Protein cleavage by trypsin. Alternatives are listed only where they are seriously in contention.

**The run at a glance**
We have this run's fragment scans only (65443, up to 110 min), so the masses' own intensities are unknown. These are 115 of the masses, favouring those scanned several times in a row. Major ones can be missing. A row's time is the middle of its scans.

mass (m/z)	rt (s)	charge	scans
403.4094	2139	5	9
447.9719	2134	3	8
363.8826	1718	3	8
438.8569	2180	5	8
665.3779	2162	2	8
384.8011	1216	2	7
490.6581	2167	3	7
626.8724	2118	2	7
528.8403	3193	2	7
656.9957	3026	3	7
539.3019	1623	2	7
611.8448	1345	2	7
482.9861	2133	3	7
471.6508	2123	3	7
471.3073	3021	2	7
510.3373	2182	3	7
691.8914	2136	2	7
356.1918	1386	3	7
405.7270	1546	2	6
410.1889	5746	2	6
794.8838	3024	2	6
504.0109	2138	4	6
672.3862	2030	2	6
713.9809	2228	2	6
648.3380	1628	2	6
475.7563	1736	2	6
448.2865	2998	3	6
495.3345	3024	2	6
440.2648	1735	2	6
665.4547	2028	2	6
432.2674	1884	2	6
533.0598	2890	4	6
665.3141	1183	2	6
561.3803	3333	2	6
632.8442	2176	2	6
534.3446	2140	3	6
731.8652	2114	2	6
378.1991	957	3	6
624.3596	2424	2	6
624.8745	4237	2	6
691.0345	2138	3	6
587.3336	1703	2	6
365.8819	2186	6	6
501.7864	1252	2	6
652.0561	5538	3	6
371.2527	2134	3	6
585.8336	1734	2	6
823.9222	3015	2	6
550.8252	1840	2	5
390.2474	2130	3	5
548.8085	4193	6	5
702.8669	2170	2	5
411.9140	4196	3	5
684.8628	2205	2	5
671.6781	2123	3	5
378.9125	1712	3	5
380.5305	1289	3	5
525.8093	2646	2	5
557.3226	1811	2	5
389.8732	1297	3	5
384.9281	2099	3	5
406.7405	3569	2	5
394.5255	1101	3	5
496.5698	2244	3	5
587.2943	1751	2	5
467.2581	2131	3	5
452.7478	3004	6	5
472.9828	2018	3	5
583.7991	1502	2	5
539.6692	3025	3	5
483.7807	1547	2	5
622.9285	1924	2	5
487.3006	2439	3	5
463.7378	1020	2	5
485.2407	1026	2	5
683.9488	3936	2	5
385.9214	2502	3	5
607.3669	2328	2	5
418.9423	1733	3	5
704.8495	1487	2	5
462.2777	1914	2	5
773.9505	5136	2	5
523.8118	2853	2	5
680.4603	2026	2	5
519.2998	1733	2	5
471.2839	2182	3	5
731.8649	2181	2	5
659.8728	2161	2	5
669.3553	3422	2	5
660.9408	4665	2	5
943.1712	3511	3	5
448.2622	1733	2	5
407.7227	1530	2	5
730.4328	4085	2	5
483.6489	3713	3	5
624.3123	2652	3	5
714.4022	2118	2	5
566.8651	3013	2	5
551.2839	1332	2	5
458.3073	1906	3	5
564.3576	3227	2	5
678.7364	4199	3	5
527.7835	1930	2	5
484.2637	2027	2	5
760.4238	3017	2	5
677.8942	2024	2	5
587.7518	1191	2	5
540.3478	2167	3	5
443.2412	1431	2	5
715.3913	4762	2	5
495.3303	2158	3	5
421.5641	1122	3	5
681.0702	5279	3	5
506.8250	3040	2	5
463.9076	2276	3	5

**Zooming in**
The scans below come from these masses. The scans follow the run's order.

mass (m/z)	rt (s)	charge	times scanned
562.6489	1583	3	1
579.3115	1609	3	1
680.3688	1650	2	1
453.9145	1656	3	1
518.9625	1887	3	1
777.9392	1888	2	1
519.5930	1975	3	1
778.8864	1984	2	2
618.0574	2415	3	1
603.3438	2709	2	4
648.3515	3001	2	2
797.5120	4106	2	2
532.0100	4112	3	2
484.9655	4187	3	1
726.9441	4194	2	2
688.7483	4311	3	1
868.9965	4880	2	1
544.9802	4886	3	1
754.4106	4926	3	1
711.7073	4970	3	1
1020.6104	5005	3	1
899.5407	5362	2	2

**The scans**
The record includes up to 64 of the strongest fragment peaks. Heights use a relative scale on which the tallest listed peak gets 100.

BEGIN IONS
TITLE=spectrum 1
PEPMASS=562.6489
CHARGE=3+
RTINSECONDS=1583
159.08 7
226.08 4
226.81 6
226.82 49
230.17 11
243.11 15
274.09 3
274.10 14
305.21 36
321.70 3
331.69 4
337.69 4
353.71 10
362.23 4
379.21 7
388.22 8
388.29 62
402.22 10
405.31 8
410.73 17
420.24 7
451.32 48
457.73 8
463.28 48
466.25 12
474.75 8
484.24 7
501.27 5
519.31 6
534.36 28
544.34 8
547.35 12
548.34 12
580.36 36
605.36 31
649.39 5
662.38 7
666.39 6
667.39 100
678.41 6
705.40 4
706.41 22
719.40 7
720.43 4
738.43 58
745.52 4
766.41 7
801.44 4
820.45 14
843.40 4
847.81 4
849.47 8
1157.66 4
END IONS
Interpreted peaks: 451.32 is y1; 580.36 is y2; 667.39 is y3; 738.43 is y4; 159.08 is b2; 274.10 is b3; 706.41 is b4; 353.71 is b4++; 820.45 is b5; 410.73 is b5++; 474.75 is b6++; 649.39 is y3-H2O; 720.43 is y4-H2O; 849.47 is y5-NH3; 402.22 is b5-NH3++; 466.25 is b6-NH3++; 501.27 is b7-H2O++; 678.41 is a4; 243.11 is internal-NQ; 547.35 is internal-K(tmtpro)N; 548.34 is internal-DK(tmtpro); 605.36 is internal-GDK(tmtpro); 662.38 is internal-DK(tmtpro)N; 719.40 is internal-GDK(tmtpro)N; 305.21 is cleaved tag
Proposed sequence: TGDK(tmtpro)NQASEK(tmtpro) (confident, 99%)

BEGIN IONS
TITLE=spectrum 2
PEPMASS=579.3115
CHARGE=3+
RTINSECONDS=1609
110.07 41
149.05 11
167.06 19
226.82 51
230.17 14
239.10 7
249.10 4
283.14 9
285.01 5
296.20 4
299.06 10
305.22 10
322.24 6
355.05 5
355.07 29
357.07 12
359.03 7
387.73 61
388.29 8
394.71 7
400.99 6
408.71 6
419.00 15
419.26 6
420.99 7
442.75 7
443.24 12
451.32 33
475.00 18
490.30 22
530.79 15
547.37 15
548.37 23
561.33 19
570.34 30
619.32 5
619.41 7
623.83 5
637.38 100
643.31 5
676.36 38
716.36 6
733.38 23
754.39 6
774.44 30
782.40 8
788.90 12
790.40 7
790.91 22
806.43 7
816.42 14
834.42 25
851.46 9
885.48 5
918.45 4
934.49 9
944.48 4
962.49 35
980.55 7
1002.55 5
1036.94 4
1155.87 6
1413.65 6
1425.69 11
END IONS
Interpreted peaks: 451.32 is y1; 637.38 is y3; 774.44 is y4; 387.73 is y4++; 530.79 is y7++; 623.83 is y9++; 419.26 is b1; 490.30 is b2; 561.33 is b3; 676.36 is b4; 733.38 is b5; 834.42 is b6; 962.49 is b7; 643.31 is b10++; 885.48 is y5-NH3; 442.75 is y5-H2O++; 443.24 is y5-NH3++; 716.36 is b5-NH3; 816.42 is b6-H2O; 944.48 is b7-H2O; 806.43 is a6; 934.49 is a7; 110.07 is immonium H; 305.22 is cleaved tag
Proposed sequence: (tmtpro)-NAADGTQHGEK(tmtpro) (confident, 99%)

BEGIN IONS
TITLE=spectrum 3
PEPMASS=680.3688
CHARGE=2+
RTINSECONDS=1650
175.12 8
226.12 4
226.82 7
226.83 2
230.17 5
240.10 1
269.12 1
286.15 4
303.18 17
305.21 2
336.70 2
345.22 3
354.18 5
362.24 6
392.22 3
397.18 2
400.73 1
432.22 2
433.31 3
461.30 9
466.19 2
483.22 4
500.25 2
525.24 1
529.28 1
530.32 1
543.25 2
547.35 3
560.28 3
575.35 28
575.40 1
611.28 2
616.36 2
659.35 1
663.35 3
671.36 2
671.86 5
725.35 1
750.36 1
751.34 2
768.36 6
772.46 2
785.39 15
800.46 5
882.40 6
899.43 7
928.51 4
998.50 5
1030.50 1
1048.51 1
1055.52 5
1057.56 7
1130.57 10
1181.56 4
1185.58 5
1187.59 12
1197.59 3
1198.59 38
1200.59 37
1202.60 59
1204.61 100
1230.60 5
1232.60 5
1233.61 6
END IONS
Interpreted peaks: 175.12 is y1; 303.18 is y2; 432.22 is y3; 560.28 is y4; 785.39 is y6; 899.43 is y7; 998.50 is y8; 362.24 is b1; 461.30 is b2; 575.35 is b3; 800.46 is b5; 928.51 is b6; 1057.56 is b7; 286.15 is y2-NH3; 543.25 is y4-NH3; 768.36 is y6-NH3; 882.40 is y7-NH3; 433.31 is a2; 547.35 is a3; 772.46 is a5; 671.36 is prec-H2O++; 671.86 is prec-NH3++; 354.18 is internal-PQQ; 483.22 is internal-PQQE; 611.28 is internal-PQQEQ; 305.21 is cleaved tag
Proposed sequence: (tmtpro)-GVNPQQEQR (confident, 99%)

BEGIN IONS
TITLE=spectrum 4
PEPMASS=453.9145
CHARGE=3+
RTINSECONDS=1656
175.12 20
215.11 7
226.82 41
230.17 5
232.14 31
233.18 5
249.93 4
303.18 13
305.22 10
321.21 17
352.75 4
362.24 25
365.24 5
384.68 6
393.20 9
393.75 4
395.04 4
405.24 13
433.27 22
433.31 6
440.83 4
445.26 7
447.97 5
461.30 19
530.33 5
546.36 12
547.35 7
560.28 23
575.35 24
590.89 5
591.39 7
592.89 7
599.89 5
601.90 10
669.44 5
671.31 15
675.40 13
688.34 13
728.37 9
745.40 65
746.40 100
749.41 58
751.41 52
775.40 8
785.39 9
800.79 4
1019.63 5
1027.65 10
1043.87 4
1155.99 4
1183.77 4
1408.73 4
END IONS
Same neutral mass as scan 3, in a different charge state and at about the same time. Recurring here: scan 3's b1, b2, b3, y1, y2, y4 and y6.
Interpreted peaks: 175.12 is y1; 303.18 is y2; 560.28 is y4; 688.34 is y5; 785.39 is y6; 393.20 is y6++; 362.24 is b1; 461.30 is b2; 575.35 is b3; 671.31 is y5-NH3; 384.68 is y6-NH3++; 433.31 is a2; 547.35 is a3; 305.22 is cleaved tag
Proposed sequence: (tmtpro)-GVNPQQEQR (confident, 99%)

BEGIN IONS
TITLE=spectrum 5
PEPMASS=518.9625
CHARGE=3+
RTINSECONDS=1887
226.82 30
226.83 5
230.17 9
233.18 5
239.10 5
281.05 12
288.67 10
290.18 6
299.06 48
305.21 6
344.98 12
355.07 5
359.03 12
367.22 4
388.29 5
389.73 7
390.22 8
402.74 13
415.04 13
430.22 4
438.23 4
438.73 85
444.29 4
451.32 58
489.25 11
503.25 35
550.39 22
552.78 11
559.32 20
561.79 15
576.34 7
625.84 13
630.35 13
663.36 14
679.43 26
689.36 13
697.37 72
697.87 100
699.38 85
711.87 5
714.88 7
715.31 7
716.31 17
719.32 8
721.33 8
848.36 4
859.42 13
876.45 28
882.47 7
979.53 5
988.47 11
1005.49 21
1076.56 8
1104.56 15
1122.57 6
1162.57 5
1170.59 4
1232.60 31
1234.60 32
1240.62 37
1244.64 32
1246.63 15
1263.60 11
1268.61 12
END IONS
Interpreted peaks: 451.32 is y1; 550.39 is y2; 679.43 is y3; 979.53 is y6; 576.34 is b2; 288.67 is b2++; 876.45 is b5; 438.73 is b5++; 1005.49 is b6; 503.25 is b6++; 1104.56 is b7; 552.78 is b7++; 559.32 is b2-NH3; 630.35 is b3-NH3; 859.42 is b5-NH3; 430.22 is b5-NH3++; 988.47 is b6-NH3; 1076.56 is a7; 305.21 is cleaved tag
Proposed sequence: (tmtpro)-RDANDEVK(tmtpro) (confident, 98%)

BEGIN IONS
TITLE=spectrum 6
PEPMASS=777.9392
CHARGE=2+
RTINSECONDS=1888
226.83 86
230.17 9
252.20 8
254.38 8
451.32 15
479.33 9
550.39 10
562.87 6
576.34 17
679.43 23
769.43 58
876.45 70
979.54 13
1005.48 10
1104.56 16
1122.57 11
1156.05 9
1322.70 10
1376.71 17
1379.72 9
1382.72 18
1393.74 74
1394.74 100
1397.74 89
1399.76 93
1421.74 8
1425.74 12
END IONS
The same neutral mass as scan 5, at another charge and at about the same time. Shared peaks include scan 5's b2, b5, b6, b7, y1, y2, y3 and y6.
Interpreted peaks: 451.32 is y1; 550.39 is y2; 679.43 is y3; 979.54 is y6; 576.34 is b2; 876.45 is b5; 1005.48 is b6; 1104.56 is b7; 769.43 is prec-NH3++
Proposed sequence: (tmtpro)-RDANDEVK(tmtpro) (fairly confident, 95%)

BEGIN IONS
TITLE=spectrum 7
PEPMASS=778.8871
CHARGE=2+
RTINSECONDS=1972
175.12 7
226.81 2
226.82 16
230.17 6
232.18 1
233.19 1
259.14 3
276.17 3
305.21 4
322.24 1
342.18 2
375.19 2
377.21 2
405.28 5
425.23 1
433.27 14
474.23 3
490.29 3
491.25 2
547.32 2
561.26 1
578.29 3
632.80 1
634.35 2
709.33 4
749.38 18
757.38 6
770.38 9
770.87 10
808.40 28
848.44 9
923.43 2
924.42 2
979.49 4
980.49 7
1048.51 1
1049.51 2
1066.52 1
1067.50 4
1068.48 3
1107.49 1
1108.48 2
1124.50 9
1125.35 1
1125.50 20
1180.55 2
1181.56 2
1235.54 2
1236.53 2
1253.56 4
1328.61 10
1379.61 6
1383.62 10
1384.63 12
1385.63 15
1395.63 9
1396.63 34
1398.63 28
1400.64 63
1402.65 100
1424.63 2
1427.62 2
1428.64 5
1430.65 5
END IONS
Interpreted peaks: 175.12 is y1; 276.17 is y2; 377.21 is y3; 491.25 is y4; 578.29 is y5; 709.33 is y6; 808.40 is y7; 923.43 is y8; 1124.50 is y11; 433.27 is b1; 490.29 is b2; 547.32 is b3; 634.35 is b4; 749.38 is b5; 848.44 is b6; 979.49 is b7; 1066.52 is b8; 1180.55 is b9; 259.14 is y2-NH3; 474.23 is y4-NH3; 561.26 is y5-NH3; 1048.51 is b8-H2O; 405.28 is a1; 305.21 is cleaved tag; 924.42 is y8 M+1; 1049.51 is b8-H2O M+1; 1181.56 is b9 M+1
Proposed sequence: (tmtpro)-QGGSDVMSNTTR (confident, 99%)

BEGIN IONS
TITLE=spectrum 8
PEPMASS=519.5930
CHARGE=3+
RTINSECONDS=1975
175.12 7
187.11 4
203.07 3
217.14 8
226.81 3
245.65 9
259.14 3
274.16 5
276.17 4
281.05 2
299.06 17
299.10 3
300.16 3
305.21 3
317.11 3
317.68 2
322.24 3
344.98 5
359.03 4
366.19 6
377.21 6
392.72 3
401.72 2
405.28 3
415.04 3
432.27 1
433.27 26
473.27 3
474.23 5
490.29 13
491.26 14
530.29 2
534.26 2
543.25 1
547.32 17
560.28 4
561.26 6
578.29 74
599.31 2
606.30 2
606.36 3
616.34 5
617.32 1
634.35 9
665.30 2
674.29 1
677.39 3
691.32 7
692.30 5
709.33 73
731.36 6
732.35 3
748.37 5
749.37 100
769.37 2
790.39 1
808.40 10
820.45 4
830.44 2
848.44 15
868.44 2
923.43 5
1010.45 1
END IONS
The same neutral mass as scan 7, at another charge and at about the same time. Recurring here: that scan's y1, y2, y3, y4, y5, y6, y7 and y8.
Interpreted peaks: 175.12 is y1; 276.17 is y2; 377.21 is y3; 491.26 is y4; 578.29 is y5; 709.33 is y6; 808.40 is y7; 923.43 is y8; 1010.45 is y9; 433.27 is b1; 490.29 is b2; 547.32 is b3; 634.35 is b4; 749.37 is b5; 848.44 is b6; 259.14 is y2-NH3; 474.23 is y4-NH3; 560.28 is y5-H2O; 561.26 is y5-NH3; 691.32 is y6-H2O; 692.30 is y6-NH3; 790.39 is y7-H2O; 473.27 is b2-NH3; 530.29 is b3-NH3; 616.34 is b4-H2O; 617.32 is b4-NH3; 731.36 is b5-H2O; 732.35 is b5-NH3; 830.44 is b6-H2O; 405.28 is a1; 820.45 is a6; 203.07 is internal-SD; 317.11 is internal-GGSD; 305.21 is cleaved tag
Proposed sequence: (tmtpro)-QGGSDVMSNTTR (confident, 99%)

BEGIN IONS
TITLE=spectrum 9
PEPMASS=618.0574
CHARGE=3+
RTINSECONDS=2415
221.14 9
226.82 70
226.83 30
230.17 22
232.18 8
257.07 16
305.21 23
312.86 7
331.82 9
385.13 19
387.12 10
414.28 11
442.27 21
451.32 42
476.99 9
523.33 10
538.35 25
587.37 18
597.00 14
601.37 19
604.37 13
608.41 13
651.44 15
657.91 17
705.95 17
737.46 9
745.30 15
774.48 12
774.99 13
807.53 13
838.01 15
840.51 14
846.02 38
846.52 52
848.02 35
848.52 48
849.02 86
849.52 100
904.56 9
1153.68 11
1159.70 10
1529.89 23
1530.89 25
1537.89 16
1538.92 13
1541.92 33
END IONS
Interpreted peaks: 451.32 is y1; 538.35 is y2; 651.44 is y3; 807.53 is y5; 705.95 is y8++; 442.27 is b1; 523.33 is b4++; 601.37 is b6++; 657.91 is b7++; 414.28 is a1; 305.21 is cleaved tag
Proposed sequence: (tmtpro)-HGNK(tmtpro)GVISK(tmtpro) (confident, 99%)

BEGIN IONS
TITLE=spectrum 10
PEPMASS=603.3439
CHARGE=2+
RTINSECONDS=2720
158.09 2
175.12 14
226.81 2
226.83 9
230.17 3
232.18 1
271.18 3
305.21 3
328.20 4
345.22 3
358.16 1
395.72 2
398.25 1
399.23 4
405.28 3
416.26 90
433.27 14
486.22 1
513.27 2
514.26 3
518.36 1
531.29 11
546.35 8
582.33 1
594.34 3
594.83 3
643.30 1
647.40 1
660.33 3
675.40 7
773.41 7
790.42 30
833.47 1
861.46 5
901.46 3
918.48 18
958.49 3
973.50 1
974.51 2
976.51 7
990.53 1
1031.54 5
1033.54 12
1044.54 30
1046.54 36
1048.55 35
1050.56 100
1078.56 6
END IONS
Interpreted peaks: 175.12 is y1; 345.22 is y3; 416.26 is y4; 531.29 is y5; 660.33 is y6; 773.41 is y7; 433.27 is b1; 546.35 is b2; 675.40 is b3; 790.42 is b4; 861.46 is b5; 918.48 is b6; 158.09 is y1-NH3; 271.18 is y2-NH3; 328.20 is y3-NH3; 398.25 is y4-H2O; 399.23 is y4-NH3; 513.27 is y5-H2O; 514.26 is y5-NH3; 643.30 is y6-NH3; 405.28 is a1; 518.36 is a2; 647.40 is a3; 833.47 is a5; 594.34 is prec-H2O++; 594.83 is prec-NH3++; 358.16 is internal-IED; 305.21 is cleaved tag
Proposed sequence: (tmtpro)-QIEDAGLR (confident, 99%)

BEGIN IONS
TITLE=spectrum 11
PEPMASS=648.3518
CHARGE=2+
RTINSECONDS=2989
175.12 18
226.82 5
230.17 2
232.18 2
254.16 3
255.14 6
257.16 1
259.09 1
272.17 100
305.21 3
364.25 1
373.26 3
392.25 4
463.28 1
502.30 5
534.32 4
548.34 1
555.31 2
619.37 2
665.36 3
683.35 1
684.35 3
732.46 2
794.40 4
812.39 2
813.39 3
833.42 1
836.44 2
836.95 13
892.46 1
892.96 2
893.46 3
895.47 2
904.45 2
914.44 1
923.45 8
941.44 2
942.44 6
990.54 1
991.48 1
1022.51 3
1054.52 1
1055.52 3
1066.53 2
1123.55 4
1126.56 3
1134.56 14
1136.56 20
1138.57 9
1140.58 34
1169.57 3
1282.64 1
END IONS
Interpreted peaks: 175.12 is y1; 373.26 is y3; 502.30 is y4; 833.42 is y7; 904.45 is y8; 392.25 is b1; 463.28 is b2; 534.32 is b3; 665.36 is b4; 794.40 is b5; 923.45 is b6; 1022.51 is b7; 257.16 is y2-NH3; 364.25 is a1; 305.21 is cleaved tag
Proposed sequence: (tmtpro)-SAAMEEVVR (confident, 99%)
Apparently also in the isolation window: (tmtpro)-SYEEELAK(tmtpro)DPR, 3+, precursor 649.02. Ions: 272.17 is y2; 555.31 is b2; 684.35 is b3; 813.39 is b4; 942.44 is b5; 1055.52 is b6; 1126.56 is b7

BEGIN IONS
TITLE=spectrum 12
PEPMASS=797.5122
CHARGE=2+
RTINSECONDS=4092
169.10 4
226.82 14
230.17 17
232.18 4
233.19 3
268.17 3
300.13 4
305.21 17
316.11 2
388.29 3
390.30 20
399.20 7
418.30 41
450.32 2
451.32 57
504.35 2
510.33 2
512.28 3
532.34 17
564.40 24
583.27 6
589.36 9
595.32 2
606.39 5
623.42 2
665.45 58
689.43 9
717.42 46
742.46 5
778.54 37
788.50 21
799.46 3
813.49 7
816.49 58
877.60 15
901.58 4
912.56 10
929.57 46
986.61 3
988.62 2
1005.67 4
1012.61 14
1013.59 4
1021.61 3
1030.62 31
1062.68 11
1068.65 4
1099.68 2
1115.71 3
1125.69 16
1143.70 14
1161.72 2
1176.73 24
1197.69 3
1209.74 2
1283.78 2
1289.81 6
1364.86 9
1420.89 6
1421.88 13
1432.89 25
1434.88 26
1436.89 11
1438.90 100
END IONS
Interpreted peaks: 451.32 is y1; 564.40 is y2; 665.45 is y3; 778.54 is y4; 877.60 is y5; 1005.67 is y6; 1062.68 is y7; 1176.73 is y8; 418.30 is b1; 532.34 is b2; 589.36 is b3; 717.42 is b4; 816.49 is b5; 929.57 is b6; 1030.62 is b7; 1143.70 is b8; 799.46 is b5-NH3; 1012.61 is b7-H2O; 1013.59 is b7-NH3; 1125.69 is b8-H2O; 390.30 is a1; 504.35 is a2; 689.43 is a4; 901.58 is a6; 1115.71 is a8; 788.50 is prec-H2O++; 300.13 is internal-NGQ; 399.20 is internal-NGQV; 305.21 is cleaved tag
Proposed sequence: (tmtpro)-INGQVITIK(tmtpro) (confident, 99%)

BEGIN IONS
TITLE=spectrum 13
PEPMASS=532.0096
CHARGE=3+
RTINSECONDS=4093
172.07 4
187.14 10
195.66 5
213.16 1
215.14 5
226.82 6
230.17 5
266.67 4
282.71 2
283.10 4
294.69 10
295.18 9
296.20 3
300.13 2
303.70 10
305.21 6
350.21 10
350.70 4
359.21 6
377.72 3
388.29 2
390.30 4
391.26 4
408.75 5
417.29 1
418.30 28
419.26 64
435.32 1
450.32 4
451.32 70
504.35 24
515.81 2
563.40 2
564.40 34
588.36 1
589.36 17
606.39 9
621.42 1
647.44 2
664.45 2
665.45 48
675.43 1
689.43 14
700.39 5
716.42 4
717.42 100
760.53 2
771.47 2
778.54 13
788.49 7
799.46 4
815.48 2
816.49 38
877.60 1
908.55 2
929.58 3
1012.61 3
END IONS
The same neutral mass as scan 12, in a different charge state and at about the same time. Shared peaks include scan 12's b4, b5, b6, y1, y2, y3, y4 and y5.
Interpreted peaks: 451.32 is y1; 564.40 is y2; 282.71 is y2++; 665.45 is y3; 778.54 is y4; 877.60 is y5; 418.30 is b1; 589.36 is b3; 717.42 is b4; 816.49 is b5; 929.58 is b6; 647.44 is y3-H2O; 760.53 is y4-H2O; 700.39 is b4-NH3; 799.46 is b5-NH3; 1012.61 is b7-H2O; 390.30 is a1; 504.35 is a2; 689.43 is a4; 788.49 is a5; 172.07 is internal-NG; 187.14 is internal-IT-CO; 213.16 is internal-VI; 215.14 is internal-IT; 300.13 is internal-NGQ; 305.21 is cleaved tag
Proposed sequence: (tmtpro)-INGQVITIK(tmtpro) (confident, 99%)

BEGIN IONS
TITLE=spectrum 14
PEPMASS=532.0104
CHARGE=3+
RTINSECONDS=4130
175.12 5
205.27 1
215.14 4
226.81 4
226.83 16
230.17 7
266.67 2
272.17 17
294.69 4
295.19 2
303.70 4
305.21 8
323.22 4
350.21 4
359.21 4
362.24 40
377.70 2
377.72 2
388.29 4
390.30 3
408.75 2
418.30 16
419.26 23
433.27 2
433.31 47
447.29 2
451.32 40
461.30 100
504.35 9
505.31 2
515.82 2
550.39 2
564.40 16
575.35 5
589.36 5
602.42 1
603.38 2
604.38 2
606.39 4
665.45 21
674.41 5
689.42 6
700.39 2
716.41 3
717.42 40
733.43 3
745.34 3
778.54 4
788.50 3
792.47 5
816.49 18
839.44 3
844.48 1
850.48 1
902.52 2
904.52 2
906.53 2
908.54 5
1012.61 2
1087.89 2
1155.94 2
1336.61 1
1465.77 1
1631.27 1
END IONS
The same neutral mass as scan 12, at another charge. Shared peaks include scan 12's b1, b3, b4, b5, y1, y2, y3 and y4.
Interpreted peaks: 451.32 is y1; 564.40 is y2; 665.45 is y3; 778.54 is y4; 418.30 is b1; 589.36 is b3; 717.42 is b4; 816.49 is b5; 433.31 is y1-H2O; 700.39 is b4-NH3; 1012.61 is b7-H2O; 390.30 is a1; 504.35 is a2; 689.42 is a4; 788.50 is a5; 305.21 is cleaved tag
Proposed sequence: (tmtpro)-INGQVITIK(tmtpro) (confident, 99%)

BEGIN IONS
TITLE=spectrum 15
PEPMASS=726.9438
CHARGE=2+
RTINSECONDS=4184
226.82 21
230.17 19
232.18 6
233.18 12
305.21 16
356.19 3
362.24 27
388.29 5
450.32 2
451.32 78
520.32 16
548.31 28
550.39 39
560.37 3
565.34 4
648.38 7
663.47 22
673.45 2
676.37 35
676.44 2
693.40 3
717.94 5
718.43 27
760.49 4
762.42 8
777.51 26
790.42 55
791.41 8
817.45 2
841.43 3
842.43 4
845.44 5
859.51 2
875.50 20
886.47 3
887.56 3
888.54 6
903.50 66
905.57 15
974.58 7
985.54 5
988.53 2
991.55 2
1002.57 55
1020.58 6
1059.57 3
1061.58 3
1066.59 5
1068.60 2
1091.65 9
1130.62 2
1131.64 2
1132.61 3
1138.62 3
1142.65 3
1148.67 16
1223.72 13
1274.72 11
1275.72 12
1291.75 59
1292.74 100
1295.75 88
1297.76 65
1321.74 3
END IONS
Interpreted peaks: 451.32 is y1; 550.39 is y2; 663.47 is y3; 777.51 is y4; 905.57 is y5; 1091.65 is y6; 362.24 is b1; 548.31 is b2; 676.37 is b3; 790.42 is b4; 903.50 is b5; 1002.57 is b6; 760.49 is y4-NH3; 888.54 is y5-NH3; 886.47 is b5-NH3; 985.54 is b6-NH3; 520.32 is a2; 648.38 is a3; 762.42 is a4; 875.50 is a5; 974.58 is a6; 717.94 is prec-H2O++; 718.43 is prec-NH3++; 356.19 is internal-QNL; 305.21 is cleaved tag
Proposed sequence: (tmtpro)-GWQNLVK(tmtpro) (confident, 99%)

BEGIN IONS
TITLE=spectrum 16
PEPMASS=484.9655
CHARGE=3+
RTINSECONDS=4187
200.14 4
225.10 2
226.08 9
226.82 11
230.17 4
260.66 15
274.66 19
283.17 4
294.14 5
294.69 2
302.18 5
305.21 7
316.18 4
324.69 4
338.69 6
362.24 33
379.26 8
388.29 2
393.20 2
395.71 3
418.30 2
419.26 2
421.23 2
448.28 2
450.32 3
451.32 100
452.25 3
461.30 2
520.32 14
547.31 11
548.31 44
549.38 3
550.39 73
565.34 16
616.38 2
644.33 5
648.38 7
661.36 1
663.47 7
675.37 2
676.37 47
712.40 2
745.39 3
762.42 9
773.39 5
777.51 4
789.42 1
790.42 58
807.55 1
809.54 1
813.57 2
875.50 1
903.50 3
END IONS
The same neutral mass as scan 15, at another charge and at about the same time. The peaks in common include scan 15's b2, b3, b4, b5, y1, y2, y3 and y4.
Interpreted peaks: 451.32 is y1; 550.39 is y2; 663.47 is y3; 777.51 is y4; 362.24 is b1; 548.31 is b2; 676.37 is b3; 790.42 is b4; 903.50 is b5; 773.39 is b4-NH3; 520.32 is a2; 648.38 is a3; 762.42 is a4; 875.50 is a5; 305.21 is cleaved tag
Proposed sequence: (tmtpro)-GWQNLVK(tmtpro) (confident, 99%)

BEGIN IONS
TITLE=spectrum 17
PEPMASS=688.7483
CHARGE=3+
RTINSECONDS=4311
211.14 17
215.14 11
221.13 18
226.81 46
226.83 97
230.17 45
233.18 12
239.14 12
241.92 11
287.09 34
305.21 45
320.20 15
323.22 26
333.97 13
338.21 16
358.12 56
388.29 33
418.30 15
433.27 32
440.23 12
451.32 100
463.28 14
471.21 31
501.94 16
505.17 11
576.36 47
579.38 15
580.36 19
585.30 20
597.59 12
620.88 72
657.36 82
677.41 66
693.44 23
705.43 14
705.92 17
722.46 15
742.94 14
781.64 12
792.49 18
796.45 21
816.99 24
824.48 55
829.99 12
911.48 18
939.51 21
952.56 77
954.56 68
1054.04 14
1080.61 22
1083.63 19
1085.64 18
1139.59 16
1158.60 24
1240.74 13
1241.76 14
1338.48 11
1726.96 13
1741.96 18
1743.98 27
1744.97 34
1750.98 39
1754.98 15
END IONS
Interpreted peaks: 451.32 is y1; 580.36 is y2; 677.41 is y3; 824.48 is y4; 939.51 is y5; 433.27 is b1; 693.44 is b3; 1240.74 is b5; 620.88 is b5++; 742.94 is b7++; 305.21 is cleaved tag
Proposed sequence: (tmtpro)-QFLK(tmtpro)DFPEK(tmtpro) (confident, 99%)

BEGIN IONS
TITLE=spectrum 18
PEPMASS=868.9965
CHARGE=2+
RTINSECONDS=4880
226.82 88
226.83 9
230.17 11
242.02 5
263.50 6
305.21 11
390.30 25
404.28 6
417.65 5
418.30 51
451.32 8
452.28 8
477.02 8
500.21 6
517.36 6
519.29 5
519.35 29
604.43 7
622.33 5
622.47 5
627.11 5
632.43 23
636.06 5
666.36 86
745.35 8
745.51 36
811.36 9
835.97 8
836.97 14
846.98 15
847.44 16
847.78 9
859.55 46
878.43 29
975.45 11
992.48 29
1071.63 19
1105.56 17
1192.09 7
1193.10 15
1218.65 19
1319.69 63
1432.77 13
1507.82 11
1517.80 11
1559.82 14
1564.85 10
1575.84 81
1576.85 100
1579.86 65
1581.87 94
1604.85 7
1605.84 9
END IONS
Interpreted peaks: 519.29 is y5; 666.36 is y6; 878.43 is y8; 992.48 is y9; 1105.56 is y10; 1218.65 is y11; 1319.69 is y12; 418.30 is b1; 519.35 is b2; 632.43 is b3; 745.51 is b4; 859.55 is b5; 1071.63 is b7; 975.45 is y9-NH3; 390.30 is a1; 604.43 is a3; 305.21 is cleaved tag
Proposed sequence: (tmtpro)-LTLINPDFTTAAR (confident, 99%)

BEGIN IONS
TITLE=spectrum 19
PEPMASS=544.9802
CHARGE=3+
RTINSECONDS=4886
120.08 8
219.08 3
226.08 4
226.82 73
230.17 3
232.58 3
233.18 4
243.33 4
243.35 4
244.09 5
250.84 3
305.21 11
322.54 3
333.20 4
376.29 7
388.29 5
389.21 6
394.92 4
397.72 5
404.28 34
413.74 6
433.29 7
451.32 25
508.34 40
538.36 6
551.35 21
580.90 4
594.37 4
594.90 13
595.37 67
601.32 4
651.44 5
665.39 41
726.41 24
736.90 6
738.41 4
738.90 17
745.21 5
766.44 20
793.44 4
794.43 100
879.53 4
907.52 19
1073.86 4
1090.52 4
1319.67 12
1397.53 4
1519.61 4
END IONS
Interpreted peaks: 451.32 is y1; 508.34 is y2; 595.37 is y3; 726.41 is y4; 404.28 is b1; 551.35 is b2; 665.39 is b3; 794.43 is b4; 907.52 is b5; 376.29 is a1; 766.44 is a4; 219.08 is internal-MS; 226.08 is internal-NE-H2O; 244.09 is internal-NE; 120.08 is immonium F; 305.21 is cleaved tag
Proposed sequence: (tmtpro)-VFNELMSGK(tmtpro) (confident, 99%)

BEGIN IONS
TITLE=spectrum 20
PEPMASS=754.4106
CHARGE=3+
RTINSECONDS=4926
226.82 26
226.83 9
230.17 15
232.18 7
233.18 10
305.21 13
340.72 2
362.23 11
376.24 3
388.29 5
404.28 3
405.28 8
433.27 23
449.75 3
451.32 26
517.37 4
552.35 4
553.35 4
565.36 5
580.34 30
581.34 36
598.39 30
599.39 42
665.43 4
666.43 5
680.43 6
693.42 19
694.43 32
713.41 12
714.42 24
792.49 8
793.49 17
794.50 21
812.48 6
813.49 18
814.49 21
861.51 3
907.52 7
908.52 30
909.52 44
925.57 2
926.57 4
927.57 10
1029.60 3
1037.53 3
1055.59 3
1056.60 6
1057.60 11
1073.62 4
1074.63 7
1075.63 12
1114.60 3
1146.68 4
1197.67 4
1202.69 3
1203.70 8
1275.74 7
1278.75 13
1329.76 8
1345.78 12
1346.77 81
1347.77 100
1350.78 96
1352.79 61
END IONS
Interpreted peaks: 451.32 is y1; 565.36 is y2; 1037.53 is y6; 404.28 is b1; 517.37 is b2; 680.43 is b3; 305.21 is cleaved tag
Proposed sequence: (tmtpro)-VLYAM(ox)NVLGNDWNK(tmtpro) (fairly confident, 90%)
Apparently also in the isolation window: (tmtpro)-GAFIVDFK(tmtpro), 2+, precursor 752.95. Ions: 433.27 is b2; 580.34 is b3; 598.39 is y2; 693.42 is b4; 713.41 is y3; 792.49 is b5; 812.48 is y4; 907.52 is b6; 925.57 is y5

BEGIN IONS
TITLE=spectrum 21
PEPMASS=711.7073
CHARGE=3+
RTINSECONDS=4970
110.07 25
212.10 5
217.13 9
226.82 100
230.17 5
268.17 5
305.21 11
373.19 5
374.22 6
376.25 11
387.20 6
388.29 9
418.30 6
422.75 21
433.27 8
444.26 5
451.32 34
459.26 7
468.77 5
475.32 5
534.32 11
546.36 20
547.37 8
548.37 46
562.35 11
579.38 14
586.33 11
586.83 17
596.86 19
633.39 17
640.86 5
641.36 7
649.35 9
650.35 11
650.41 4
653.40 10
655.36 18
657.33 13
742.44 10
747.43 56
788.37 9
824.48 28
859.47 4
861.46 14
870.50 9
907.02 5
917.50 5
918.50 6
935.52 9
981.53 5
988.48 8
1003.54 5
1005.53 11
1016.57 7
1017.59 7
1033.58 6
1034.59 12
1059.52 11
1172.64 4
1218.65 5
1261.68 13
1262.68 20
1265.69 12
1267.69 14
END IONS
Interpreted peaks: 387.20 is y3; 657.33 is y6; 788.37 is y7; 988.48 is y9; 1059.52 is y10; 376.25 is b1; 475.32 is b2; 562.35 is b3; 633.39 is b4; 747.43 is b5; 305.21 is cleaved tag
Proposed sequence: (tmtpro)-AVSANPMVASLMGVNPDR (confident, 98%)

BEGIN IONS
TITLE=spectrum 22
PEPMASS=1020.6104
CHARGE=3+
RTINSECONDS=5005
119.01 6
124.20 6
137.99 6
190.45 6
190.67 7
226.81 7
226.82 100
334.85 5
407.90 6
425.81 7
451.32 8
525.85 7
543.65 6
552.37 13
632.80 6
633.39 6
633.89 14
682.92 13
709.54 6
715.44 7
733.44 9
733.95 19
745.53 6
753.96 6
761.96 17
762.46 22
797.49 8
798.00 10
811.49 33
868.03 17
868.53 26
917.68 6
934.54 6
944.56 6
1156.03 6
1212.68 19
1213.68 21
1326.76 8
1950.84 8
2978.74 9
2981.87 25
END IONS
Interpreted peaks: 451.32 is y1; 552.37 is y2; 715.44 is y3; 1212.68 is y8; 425.81 is b2++; 633.39 is b6++; 682.92 is b7++; 733.44 is b8++; 761.96 is b9++; 811.49 is b10++; 868.03 is b11++; 762.46 is b9++ M+1; 868.53 is b11++ M+1; 1213.68 is y8 M+1
Proposed sequence: (tmtpro)-K(tmtpro)LAQSEVTGVLLPTADLYTK(tmtpro) (confident, 99%)

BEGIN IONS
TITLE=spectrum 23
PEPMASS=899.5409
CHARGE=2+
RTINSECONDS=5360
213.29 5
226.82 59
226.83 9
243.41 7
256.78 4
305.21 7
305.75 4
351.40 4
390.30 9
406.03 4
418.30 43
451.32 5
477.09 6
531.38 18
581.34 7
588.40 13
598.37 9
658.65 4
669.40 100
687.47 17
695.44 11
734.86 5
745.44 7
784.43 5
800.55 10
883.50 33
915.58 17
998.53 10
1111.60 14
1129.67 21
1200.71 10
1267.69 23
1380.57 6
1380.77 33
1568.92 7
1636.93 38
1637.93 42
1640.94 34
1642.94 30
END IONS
Interpreted peaks: 598.37 is y5; 669.40 is y6; 784.43 is y7; 883.50 is y8; 998.53 is y9; 1111.60 is y10; 1267.69 is y12; 1380.77 is y13; 418.30 is b1; 531.38 is b2; 588.40 is b3; 687.47 is b4; 800.55 is b5; 915.58 is b6; 1129.67 is b8; 1200.71 is b9; 581.34 is y5-NH3; 390.30 is a1; 305.21 is cleaved tag
Proposed sequence: (tmtpro)-LLGVLDVDAPVLNR (confident, 99%)

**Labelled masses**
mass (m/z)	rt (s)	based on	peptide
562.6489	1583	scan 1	TGDK(tmtpro)NQASEK(tmtpro)
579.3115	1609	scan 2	(tmtpro)-NAADGTQHGEK(tmtpro)
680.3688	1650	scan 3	(tmtpro)-GVNPQQEQR
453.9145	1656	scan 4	(tmtpro)-GVNPQQEQR
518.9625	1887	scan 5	(tmtpro)-RDANDEVK(tmtpro)
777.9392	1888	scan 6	(tmtpro)-RDANDEVK(tmtpro)
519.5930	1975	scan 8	(tmtpro)-QGGSDVMSNTTR
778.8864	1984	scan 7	(tmtpro)-QGGSDVMSNTTR
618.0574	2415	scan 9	(tmtpro)-HGNK(tmtpro)GVISK(tmtpro)
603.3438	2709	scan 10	(tmtpro)-QIEDAGLR
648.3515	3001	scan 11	(tmtpro)-SAAMEEVVR
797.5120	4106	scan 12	(tmtpro)-INGQVITIK(tmtpro)
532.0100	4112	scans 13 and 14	(tmtpro)-INGQVITIK(tmtpro)
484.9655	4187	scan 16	(tmtpro)-GWQNLVK(tmtpro)
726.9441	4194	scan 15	(tmtpro)-GWQNLVK(tmtpro)
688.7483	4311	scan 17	(tmtpro)-QFLK(tmtpro)DFPEK(tmtpro)
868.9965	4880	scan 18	(tmtpro)-LTLINPDFTTAAR
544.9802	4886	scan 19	(tmtpro)-VFNELMSGK(tmtpro)
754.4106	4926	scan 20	(tmtpro)-VLYAM(ox)NVLGNDWNK(tmtpro)
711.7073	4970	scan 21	(tmtpro)-AVSANPMVASLMGVNPDR
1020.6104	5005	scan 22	(tmtpro)-K(tmtpro)LAQSEVTGVLLPTADLYTK(tmtpro)
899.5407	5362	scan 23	(tmtpro)-LLGVLDVDAPVLNR